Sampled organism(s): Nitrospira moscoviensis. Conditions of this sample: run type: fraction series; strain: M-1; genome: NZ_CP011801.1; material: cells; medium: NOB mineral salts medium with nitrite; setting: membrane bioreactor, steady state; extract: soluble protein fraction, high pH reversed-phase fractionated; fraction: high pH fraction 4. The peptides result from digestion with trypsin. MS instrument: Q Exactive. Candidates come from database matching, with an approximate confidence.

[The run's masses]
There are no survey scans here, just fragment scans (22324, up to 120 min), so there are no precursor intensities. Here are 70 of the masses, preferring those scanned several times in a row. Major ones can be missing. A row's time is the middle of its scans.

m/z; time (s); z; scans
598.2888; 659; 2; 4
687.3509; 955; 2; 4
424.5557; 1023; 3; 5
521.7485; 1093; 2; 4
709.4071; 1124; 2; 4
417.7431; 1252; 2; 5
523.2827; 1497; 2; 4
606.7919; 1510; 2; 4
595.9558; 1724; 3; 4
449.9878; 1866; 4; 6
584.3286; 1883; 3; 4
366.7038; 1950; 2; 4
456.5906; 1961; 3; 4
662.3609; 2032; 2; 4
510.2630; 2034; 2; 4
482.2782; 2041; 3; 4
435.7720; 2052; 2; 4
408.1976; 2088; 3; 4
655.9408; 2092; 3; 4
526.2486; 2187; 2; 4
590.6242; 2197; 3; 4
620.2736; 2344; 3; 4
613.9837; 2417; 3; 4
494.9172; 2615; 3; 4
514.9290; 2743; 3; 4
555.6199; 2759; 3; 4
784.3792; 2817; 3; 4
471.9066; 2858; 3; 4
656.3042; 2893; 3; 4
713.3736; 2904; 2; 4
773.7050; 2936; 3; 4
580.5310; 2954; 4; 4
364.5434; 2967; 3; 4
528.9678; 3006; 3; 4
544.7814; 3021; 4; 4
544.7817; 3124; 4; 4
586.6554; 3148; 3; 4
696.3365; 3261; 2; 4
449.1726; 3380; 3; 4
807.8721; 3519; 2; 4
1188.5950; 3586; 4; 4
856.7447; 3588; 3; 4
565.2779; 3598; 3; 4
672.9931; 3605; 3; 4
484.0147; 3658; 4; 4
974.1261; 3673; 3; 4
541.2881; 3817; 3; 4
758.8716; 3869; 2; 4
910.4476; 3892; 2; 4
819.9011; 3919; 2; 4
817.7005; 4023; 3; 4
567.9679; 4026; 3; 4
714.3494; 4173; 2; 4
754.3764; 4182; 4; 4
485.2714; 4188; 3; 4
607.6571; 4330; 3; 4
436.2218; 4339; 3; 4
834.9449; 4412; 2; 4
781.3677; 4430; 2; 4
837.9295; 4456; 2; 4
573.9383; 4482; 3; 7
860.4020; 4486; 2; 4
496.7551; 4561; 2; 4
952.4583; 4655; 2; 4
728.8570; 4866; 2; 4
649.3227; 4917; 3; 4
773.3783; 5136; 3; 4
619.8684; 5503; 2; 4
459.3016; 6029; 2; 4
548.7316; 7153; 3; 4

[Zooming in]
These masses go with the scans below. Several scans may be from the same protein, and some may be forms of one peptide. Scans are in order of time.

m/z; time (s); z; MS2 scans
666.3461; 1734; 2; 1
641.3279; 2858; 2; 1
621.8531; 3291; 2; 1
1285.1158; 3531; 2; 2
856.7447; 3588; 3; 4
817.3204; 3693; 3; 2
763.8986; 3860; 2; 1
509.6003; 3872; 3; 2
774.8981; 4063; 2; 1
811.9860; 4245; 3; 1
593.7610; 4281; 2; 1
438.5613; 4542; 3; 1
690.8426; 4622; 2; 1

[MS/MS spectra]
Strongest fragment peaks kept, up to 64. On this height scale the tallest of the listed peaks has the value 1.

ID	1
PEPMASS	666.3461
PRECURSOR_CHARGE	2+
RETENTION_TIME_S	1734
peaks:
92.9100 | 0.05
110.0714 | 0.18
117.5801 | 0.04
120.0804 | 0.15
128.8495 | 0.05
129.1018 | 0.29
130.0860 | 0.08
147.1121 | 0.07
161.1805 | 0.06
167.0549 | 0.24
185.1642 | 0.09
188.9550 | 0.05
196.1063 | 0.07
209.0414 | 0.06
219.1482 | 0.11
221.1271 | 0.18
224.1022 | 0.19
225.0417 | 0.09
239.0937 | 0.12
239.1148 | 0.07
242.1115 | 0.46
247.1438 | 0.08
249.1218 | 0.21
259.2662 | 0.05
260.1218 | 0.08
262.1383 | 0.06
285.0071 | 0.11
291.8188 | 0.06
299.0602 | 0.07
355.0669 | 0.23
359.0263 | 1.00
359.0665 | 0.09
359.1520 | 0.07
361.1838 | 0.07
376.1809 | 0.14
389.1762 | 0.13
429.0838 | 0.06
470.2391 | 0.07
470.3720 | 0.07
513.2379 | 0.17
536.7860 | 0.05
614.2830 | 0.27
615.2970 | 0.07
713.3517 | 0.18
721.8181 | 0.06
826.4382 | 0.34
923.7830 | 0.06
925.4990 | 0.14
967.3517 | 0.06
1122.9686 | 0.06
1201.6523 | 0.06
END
Top candidate: GTTFVIVTHNDK [confident, 99%]
Assignments: 110.0714: imm. H, 120.0804: imm. F, 129.1018: y1-H2O, 130.0860: y1-NH3, 147.1121: y1, 242.1115: b3-H2O, 260.1218: b3, 262.1383: y2, 359.1520: y3-NH3, 376.1809: y3, 389.1762: b4-H2O, 513.2379: y4, 536.7860: y9^2+, 614.2830: y5, 713.3517: y6, 826.4382: y7, 925.4990: y8

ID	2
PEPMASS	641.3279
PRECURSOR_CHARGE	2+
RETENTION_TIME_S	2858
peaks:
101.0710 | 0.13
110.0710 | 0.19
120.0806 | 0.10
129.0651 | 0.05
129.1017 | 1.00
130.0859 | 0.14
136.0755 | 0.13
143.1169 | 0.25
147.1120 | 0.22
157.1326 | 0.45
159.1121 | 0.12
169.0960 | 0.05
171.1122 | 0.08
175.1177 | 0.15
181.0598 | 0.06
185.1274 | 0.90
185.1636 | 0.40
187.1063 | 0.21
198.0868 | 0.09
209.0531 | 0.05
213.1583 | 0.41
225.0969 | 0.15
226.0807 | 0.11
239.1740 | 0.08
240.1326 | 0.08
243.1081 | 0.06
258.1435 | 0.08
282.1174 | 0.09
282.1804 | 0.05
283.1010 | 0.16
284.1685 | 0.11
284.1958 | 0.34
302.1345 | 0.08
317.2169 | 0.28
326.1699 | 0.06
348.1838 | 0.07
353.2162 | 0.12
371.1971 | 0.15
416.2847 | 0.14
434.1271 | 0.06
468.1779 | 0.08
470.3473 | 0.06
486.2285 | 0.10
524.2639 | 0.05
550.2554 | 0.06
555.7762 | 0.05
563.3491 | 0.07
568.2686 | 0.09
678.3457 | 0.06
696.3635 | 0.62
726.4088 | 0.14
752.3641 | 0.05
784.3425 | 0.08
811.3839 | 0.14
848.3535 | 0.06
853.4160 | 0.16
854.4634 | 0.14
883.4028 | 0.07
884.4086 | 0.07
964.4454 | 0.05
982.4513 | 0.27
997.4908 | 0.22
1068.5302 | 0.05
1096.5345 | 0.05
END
Top candidate: QNGQGAYFVGLK [confident, 99%]
Assignments: 101.0710: a1, 120.0806: imm. F, 129.1017: y1-H2O, 130.0859: y1-NH3, 136.0755: imm. Y, 147.1120: y1, 225.0969: b2-H2O, 226.0807: b2-NH3, 243.1081: b2, 282.1174: b3-H2O, 283.1010: b3-NH3, 317.2169: y3, 416.2847: y4, 468.1779: b5-NH3, 563.3491: y5, 726.4088: y6, 848.3535: b8-H2O, 854.4634: y8
Probably co-isolated: VLALVSEGYSNK (2+, m/z 640.34): 213.1583: b2, 284.1958: b3, 348.1838: y3, 568.2686: y5, 784.3425: y7

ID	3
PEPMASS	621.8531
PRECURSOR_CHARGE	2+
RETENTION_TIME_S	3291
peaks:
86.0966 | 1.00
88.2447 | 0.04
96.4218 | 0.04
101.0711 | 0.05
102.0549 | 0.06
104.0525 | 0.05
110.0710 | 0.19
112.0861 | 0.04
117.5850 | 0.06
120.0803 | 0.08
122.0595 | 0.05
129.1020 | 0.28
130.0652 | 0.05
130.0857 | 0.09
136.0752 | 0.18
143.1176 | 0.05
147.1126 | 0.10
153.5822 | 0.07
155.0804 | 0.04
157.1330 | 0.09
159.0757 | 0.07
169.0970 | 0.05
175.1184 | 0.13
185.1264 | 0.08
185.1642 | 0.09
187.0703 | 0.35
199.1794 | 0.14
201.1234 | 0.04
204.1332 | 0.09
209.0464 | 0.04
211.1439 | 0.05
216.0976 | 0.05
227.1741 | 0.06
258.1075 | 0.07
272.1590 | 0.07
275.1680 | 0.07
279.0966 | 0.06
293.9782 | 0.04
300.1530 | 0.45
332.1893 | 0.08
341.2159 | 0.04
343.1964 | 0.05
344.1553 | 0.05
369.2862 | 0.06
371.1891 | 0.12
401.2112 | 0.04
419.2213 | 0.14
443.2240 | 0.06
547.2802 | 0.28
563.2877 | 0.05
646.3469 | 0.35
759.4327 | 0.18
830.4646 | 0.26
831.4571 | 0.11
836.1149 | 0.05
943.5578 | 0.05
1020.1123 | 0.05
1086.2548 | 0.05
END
Top candidate: GELIAIVGASGAGK [confident, 99%]
Assignments: 86.0966: imm. L/I, 102.0549: imm. E, 129.1020: y1-H2O, 130.0857: y1-NH3, 147.1126: y1, 157.1330: internal IA-CO, 159.0757: a2, 185.1264: internal IA, 187.0703: b2, 199.1794: internal LI-CO, 204.1332: y2, 216.0976: internal GAS, 227.1741: internal LI, 272.1590: a3, 275.1680: y3, 300.1530: b3, 332.1893: y4, 341.2159: internal AIVG, 401.2112: y5-H2O, 419.2213: y5, 547.2802: y7, 646.3469: y8, 759.4327: y9, 830.4646: y10, 943.5578: y11

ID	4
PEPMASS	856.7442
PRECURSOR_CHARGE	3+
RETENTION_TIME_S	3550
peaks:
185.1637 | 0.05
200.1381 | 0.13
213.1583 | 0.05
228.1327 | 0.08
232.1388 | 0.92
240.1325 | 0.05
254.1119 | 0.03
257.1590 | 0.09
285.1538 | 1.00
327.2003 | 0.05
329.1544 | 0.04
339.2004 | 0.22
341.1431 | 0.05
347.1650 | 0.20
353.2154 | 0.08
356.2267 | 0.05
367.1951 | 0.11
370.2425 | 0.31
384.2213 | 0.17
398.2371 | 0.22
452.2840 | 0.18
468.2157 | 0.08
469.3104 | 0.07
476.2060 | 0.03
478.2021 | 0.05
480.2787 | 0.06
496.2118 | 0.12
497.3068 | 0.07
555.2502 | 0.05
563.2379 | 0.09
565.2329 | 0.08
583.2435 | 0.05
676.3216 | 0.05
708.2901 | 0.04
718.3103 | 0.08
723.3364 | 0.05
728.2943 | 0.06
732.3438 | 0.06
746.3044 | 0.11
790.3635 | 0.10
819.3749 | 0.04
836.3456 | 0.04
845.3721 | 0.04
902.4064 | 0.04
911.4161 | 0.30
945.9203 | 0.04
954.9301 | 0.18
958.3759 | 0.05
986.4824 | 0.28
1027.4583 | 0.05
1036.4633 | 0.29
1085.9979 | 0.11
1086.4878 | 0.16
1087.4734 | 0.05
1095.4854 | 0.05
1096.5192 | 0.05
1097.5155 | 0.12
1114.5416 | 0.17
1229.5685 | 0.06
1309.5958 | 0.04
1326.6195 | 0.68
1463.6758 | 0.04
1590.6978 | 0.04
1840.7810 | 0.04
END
Top candidate: IGNLVYSPSSSHPDQPVNLSEN[Deamidated]GR [confident, 99%]
Assignments: 185.1637: internal LV-CO, 200.1381: internal NL-CO, 213.1583: internal LV, 228.1327: internal NL, 232.1388: y2, 257.1590: a3, 285.1538: b3, 327.2003: internal NLV, 329.1544: y3-H2O, 341.1431: internal PDQ, 347.1650: y3, 370.2425: a4, 384.2213: internal GNLV, 398.2371: b4, 469.3104: a5, 476.2060: y4, 478.2021: internal HPDQ, 480.2787: b5-NH3, 496.2118: internal PSSSH, 497.3068: b5, 563.2379: y5, 676.3216: y6, 723.3364: y13-H2O^2+, 732.3438: y13^2+, 790.3635: y7, 819.3749: y15^2+, 902.4064: y17-H2O^2+, 911.4161: y17^2+, 945.9203: y18-H2O^2+, 954.9301: y18^2+, 986.4824: y9, 1027.4583: y19-H2O^2+, 1036.4633: y19^2+, 1085.9979: y20^2+, 1097.5155: y10-NH3, 1114.5416: y10, 1229.5685: y11, 1309.5958: y12-NH3, 1326.6195: y12, 1463.6758: y13

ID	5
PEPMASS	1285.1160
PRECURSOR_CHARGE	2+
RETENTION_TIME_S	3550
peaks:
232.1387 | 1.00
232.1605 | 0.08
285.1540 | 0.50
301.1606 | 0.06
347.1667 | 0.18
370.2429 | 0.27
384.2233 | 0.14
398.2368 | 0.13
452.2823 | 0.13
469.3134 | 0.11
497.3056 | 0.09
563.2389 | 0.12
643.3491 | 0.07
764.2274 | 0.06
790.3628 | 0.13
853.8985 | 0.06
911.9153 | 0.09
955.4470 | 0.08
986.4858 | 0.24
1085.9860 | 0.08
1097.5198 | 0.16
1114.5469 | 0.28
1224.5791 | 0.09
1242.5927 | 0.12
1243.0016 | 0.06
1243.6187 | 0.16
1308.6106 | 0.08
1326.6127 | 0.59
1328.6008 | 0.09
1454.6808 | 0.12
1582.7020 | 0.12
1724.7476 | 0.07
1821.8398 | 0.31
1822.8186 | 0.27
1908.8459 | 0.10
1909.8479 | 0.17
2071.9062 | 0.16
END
Top candidate: IGNLVYSPSSSHPDQPVNLSEN[Deamidated]GR as its M+1 isotope [fairly confident, 85%]; anything else [doubtful, 15%]
Assignments: 232.1387: y2, 285.1540: b3, 347.1667: y3, 370.2429: a4, 384.2233: internal GNLV, 398.2368: b4, 469.3134: a5, 497.3056: b5, 563.2389: y5, 643.3491: b6-NH3, 790.3628: y7, 853.8985: y16-H2O^2+, 986.4858: y9, 1085.9860: y20^2+, 1097.5198: y10-NH3, 1114.5469: y10, 1224.5791: b12-H2O, 1242.5927: b12, 1308.6106: y12-H2O, 1326.6127: y12, 1454.6808: b14, 1724.7476: y16, 1821.8398: y17, 1908.8459: y18, 1909.8479: y18 iso1, 2071.9062: y19

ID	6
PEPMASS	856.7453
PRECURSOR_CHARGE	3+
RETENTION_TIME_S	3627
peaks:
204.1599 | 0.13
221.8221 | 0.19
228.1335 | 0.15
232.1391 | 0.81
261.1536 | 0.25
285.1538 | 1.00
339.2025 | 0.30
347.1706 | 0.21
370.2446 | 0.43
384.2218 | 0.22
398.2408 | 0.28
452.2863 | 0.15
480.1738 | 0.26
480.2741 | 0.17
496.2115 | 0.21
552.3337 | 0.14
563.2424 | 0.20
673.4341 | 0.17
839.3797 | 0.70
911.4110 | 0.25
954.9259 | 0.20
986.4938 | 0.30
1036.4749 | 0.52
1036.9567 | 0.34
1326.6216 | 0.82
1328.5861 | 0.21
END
The same precursor as scan 4. The peaks in common include scan 4's y2, y3, y5, y9, y12, y17^2+, y18^2+ and y19^2+.
Top candidate: IGNLVYSPSSSHPDQPVNLSEN[Deamidated]GR [fairly confident, 90%]
Assignments: 228.1335: internal NL, 232.1391: y2, 285.1538: b3, 347.1706: y3, 370.2446: a4, 384.2218: internal GNLV, 398.2408: b4, 480.2741: b5-NH3, 496.2115: internal PSSSH, 563.2424: y5, 911.4110: y17^2+, 954.9259: y18^2+, 986.4938: y9, 1036.4749: y19^2+, 1326.6216: y12

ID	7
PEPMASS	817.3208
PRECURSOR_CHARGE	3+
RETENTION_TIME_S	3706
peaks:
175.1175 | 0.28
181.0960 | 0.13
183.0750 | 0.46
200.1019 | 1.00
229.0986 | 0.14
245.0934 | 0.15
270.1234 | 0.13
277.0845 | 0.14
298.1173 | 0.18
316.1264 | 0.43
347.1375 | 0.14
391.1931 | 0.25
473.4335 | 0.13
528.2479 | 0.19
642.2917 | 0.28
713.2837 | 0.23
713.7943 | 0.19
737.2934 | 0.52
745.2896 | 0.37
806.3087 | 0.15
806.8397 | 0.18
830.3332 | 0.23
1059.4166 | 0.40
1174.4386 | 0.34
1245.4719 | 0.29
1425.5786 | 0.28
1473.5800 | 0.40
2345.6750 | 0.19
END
Top candidate: AQM[Oxidation]EWEWPMADC[Carbamidomethyl]QENHSER [confident, 99%]
Assignments: 175.1175: y1, 183.0750: b2-NH3, 200.1019: b2, 229.0986: internal PM, 277.0845: internal M[Oxidation]E, 298.1173: internal EW-H2O, 316.1264: internal EW, 347.1375: b3, 391.1931: y3, 528.2479: y4, 642.2917: y5, 737.2934: y12^2+, 830.3332: y13^2+, 1059.4166: y8, 1174.4386: y9, 1245.4719: y10, 1473.5800: y12

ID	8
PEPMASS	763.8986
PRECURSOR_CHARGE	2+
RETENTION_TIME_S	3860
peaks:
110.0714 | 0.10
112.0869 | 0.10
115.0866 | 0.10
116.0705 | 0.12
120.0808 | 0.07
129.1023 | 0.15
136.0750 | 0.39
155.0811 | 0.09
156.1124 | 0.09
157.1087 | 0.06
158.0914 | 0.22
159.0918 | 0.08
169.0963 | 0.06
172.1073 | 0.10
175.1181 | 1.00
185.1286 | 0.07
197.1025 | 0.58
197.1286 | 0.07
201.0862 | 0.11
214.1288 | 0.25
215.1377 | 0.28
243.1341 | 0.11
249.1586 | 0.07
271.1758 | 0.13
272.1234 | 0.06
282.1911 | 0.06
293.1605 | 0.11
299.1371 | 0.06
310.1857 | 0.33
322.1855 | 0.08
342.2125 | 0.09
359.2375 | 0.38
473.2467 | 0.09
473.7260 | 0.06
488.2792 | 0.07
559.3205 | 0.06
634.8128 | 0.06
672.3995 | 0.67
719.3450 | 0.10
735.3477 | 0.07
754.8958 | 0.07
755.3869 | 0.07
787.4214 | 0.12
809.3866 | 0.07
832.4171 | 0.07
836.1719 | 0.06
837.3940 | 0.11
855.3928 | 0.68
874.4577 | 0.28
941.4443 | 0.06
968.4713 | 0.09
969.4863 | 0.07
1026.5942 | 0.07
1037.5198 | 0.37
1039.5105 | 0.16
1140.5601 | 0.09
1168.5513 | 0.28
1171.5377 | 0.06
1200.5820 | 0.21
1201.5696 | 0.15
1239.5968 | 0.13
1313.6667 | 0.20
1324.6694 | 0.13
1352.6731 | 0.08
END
Top candidate: GRLYYSDIAEALR [confident, 99%]
Assignments: 112.0869: imm. R-NH3, 136.0750: imm. Y, 157.1087: y1-H2O, 158.0914: y1-NH3, 175.1181: y1, 185.1286: internal IA, 197.1025: b2-NH3, 201.0862: internal AE, 214.1288: b2, 271.1758: y2-NH3, 272.1234: internal AEA, 310.1857: b3-NH3, 342.2125: y3-NH3, 359.2375: y3, 473.2467: b4-NH3, 488.2792: y4, 559.3205: y5, 672.3995: y6, 754.8958: precursor-H2O^2+, 755.3869: precursor-NH3^2+, 787.4214: y7, 855.3928: b7, 874.4577: y8, 968.4713: b8, 1037.5198: y9, 1039.5105: b9, 1140.5601: a10, 1168.5513: b10, 1200.5820: y10, 1239.5968: b11, 1313.6667: y11, 1352.6731: b12

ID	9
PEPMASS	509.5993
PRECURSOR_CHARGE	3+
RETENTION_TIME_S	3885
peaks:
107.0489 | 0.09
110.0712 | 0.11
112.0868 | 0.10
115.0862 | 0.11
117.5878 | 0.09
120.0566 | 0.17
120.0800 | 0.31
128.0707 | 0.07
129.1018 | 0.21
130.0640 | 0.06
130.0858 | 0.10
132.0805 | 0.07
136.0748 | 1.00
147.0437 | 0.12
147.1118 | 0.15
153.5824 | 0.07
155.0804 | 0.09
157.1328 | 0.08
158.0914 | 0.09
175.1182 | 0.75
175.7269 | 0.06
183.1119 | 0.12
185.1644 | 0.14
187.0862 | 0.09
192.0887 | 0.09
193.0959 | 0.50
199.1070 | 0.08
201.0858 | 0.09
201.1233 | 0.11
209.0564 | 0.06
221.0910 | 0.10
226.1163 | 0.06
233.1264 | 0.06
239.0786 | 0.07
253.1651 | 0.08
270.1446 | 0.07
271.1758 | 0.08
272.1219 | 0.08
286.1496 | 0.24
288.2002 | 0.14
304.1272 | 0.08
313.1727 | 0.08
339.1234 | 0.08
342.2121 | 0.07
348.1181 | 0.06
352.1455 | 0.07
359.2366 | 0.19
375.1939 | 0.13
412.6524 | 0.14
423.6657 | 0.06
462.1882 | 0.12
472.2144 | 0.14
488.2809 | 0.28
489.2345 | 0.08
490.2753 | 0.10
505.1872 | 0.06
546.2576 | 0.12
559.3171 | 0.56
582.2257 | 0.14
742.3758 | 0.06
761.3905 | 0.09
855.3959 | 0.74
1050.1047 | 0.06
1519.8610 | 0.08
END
Same neutral mass as scan 8, at another charge and at about the same time. The peaks in common include scan 8's b7, y1, y3, y4 and y5.
Top candidate: GRLYYSDIAEALR [confident, 99%]
Assignments: 112.0868: imm. R-NH3, 136.0748: imm. Y, 158.0914: y1-NH3, 175.1182: y1, 201.0858: internal AE, 271.1758: y2-NH3, 272.1219: internal AEA, 288.2002: y2, 342.2121: y3-NH3, 359.2366: y3, 488.2809: y4, 490.2753: b4, 559.3171: y5, 855.3959: b7

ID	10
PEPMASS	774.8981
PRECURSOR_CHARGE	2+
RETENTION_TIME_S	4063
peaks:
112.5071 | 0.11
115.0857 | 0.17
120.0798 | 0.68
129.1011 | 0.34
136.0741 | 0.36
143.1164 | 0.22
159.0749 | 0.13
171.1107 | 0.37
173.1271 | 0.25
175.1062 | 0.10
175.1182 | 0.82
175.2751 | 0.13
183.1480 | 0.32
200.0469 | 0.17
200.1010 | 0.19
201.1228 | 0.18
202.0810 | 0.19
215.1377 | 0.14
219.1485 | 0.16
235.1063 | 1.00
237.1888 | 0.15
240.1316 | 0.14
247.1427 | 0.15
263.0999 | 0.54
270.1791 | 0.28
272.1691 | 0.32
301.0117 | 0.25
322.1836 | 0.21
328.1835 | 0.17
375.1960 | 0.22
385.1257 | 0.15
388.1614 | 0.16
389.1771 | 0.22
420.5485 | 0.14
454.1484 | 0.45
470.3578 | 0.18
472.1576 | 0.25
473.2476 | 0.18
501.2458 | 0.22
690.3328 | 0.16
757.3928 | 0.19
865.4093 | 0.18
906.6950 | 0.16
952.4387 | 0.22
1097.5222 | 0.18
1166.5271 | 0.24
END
Top candidate: AVVLDVSSETFEPR [confident, 99%]
Assignments: 120.0798: imm. F, 143.1164: a2, 171.1107: b2, 175.1182: y1, 270.1791: b3, 272.1691: y2, 328.1835: internal VLD, 865.4093: y7, 952.4387: y8, 1166.5271: y10

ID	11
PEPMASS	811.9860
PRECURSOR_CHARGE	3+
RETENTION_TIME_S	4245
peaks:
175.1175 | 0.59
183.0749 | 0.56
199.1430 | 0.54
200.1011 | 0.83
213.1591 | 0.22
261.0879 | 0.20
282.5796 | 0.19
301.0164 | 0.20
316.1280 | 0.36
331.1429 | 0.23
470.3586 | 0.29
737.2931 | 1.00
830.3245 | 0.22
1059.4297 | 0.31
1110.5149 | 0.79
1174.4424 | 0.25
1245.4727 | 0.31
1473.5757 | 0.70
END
Compared with scan 7, the neutral mass is about 16.00 Da lighter. Recurring here: that scan's b2, y1, y8, y9, y10, y12, y12^2+ and y13^2+.
Top candidate: AQMEWEWPMADC[Carbamidomethyl]QENHSER [fairly confident, 90%]
Assignments: 175.1175: y1, 183.0749: b2-NH3, 200.1011: b2, 261.0879: internal ME, 316.1280: internal EW, 331.1429: b3, 737.2931: y12^2+, 830.3245: y13^2+, 1059.4297: y8, 1174.4424: y9, 1245.4727: y10, 1473.5757: y12

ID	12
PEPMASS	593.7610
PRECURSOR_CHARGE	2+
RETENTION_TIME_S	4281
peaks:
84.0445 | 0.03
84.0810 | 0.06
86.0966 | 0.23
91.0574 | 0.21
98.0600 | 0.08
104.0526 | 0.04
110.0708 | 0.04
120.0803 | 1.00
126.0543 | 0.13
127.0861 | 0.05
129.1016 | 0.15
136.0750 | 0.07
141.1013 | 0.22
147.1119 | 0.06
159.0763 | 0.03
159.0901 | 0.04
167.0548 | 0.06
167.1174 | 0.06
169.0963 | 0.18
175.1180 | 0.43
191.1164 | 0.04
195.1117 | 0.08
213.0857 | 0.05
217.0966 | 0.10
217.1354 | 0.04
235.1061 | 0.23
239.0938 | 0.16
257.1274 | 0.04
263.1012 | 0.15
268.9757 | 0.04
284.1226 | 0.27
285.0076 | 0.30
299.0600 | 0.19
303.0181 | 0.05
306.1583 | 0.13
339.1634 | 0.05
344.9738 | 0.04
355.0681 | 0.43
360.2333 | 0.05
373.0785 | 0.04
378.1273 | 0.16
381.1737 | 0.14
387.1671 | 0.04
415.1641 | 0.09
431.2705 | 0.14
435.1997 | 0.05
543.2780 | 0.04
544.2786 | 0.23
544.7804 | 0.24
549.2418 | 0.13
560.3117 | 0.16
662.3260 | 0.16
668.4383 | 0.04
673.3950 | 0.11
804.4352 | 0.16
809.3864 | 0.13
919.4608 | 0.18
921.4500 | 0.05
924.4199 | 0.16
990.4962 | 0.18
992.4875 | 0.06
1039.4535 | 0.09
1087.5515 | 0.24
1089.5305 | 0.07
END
Top candidate: FDDFLNEMR [confident, 99%]
Assignments: 84.0445: imm. E-H2O, 86.0966: imm. L/I, 104.0526: imm. M, 120.0803: imm. F, 175.1180: y1, 235.1061: a2, 263.1012: b2, 306.1583: y2, 378.1273: b3, 435.1997: y3, 549.2418: y4, 662.3260: y5, 809.3864: y6, 924.4199: y7, 1039.4535: y8

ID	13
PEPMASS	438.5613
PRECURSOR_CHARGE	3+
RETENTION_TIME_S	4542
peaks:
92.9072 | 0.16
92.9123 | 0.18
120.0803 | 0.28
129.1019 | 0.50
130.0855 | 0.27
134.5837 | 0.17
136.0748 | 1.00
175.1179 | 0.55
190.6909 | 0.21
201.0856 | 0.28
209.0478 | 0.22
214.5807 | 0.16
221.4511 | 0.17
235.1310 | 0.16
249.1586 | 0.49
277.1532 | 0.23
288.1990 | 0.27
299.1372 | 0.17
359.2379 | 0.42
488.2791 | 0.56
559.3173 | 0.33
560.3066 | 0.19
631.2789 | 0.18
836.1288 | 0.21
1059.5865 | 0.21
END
Relative to scan 9, the neutral mass is about 213.11 Da lighter. Recurring here: scan 9's y1, y2, y3, y4 and y5. Shifted by that mass: that scan's b4 to 277.1532 (b2 here).
Top candidate: LYYSDIAEALR [confident, 99%]
Assignments: 136.0748: imm. Y, 175.1179: y1, 201.0856: internal AE, 249.1586: a2, 277.1532: b2, 288.1990: y2, 359.2379: y3, 488.2791: y4, 559.3173: y5

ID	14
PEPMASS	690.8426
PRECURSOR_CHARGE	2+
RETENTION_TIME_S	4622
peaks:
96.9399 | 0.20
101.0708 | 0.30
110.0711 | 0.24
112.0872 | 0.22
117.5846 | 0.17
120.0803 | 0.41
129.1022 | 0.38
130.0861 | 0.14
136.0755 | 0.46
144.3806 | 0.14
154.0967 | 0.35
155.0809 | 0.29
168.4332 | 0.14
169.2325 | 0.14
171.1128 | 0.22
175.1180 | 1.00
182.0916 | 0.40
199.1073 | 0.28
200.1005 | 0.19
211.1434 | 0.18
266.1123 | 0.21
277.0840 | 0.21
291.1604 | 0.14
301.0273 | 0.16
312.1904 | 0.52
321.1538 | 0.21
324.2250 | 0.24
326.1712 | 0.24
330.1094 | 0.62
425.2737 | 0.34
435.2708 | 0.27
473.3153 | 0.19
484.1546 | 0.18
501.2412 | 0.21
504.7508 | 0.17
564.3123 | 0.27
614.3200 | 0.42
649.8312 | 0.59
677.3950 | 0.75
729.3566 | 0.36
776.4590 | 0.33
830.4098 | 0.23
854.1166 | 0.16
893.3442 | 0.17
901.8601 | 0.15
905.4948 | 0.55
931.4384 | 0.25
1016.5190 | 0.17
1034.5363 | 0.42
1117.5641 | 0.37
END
Top candidate: QAM[Oxidation]EEVLELFR [confident, 99%]
Assignments: 101.0708: a1, 112.0872: imm. R-NH3, 120.0803: imm. F, 175.1180: y1, 182.0916: b2-H2O, 200.1005: b2, 330.1094: b3-NH3, 435.2708: y3, 564.3123: y4, 677.3950: y5, 776.4590: y6, 905.4948: y7, 1016.5190: y8-H2O, 1034.5363: y8

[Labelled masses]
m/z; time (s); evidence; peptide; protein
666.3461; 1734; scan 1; GTTFVIVTHNDK; lolD
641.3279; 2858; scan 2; QNGQGAYFVGLK; PilZ domain-containing protein (A0A0K2GG24)
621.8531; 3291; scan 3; GELIAIVGASGAGK; lolD
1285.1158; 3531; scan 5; IGNLVYSPSSSHPDQPVNLSEN[Deamidated]GR as its M+1 isotope; Putative dCTP deaminase (A0A0K2GHR9)
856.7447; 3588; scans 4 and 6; IGNLVYSPSSSHPDQPVNLSEN[Deamidated]GR; Putative dCTP deaminase (A0A0K2GHR9)
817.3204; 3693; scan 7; AQM[Oxidation]EWEWPMADC[Carbamidomethyl]QENHSER; PilZ domain-containing protein (A0A0K2GG24)
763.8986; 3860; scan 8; GRLYYSDIAEALR; Putative dCTP deaminase (A0A0K2GHR9)
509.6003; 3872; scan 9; GRLYYSDIAEALR; Putative dCTP deaminase (A0A0K2GHR9)
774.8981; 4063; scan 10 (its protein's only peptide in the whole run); AVVLDVSSETFEPR; lipB (rests on one peptide)
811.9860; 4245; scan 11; AQMEWEWPMADC[Carbamidomethyl]QENHSER; PilZ domain-containing protein (A0A0K2GG24)
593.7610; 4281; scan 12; FDDFLNEMR; Putative dCTP deaminase (A0A0K2GHR9)
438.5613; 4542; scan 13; LYYSDIAEALR; Putative dCTP deaminase (A0A0K2GHR9)
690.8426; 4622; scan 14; QAM[Oxidation]EEVLELFR; Putative dCTP deaminase (A0A0K2GHR9)

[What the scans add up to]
- Scans 1 and 3: 2 peptides of Lipoprotein-releasing system, ATP-binding protein LolD (lolD, A0A0K2GCM8). These scans cover residues 31-44 and 192-203 of its 220 residues.
- Scans 2, 7 and 11: 2 peptides of PilZ domain-containing protein (NITMOv2_3417, A0A0K2GG24). These scans cover residues 2-20 and 100-111 of its 114 residues.
- Scans 4, 5, 6, 8, 9, 12, 13 and 14: 5 peptides of Putative dCTP deaminase (NITMOv2_3786, A0A0K2GHR9). These scans cover residues 36-59, 200-208, 239-249 and 252-264 of its 304 residues.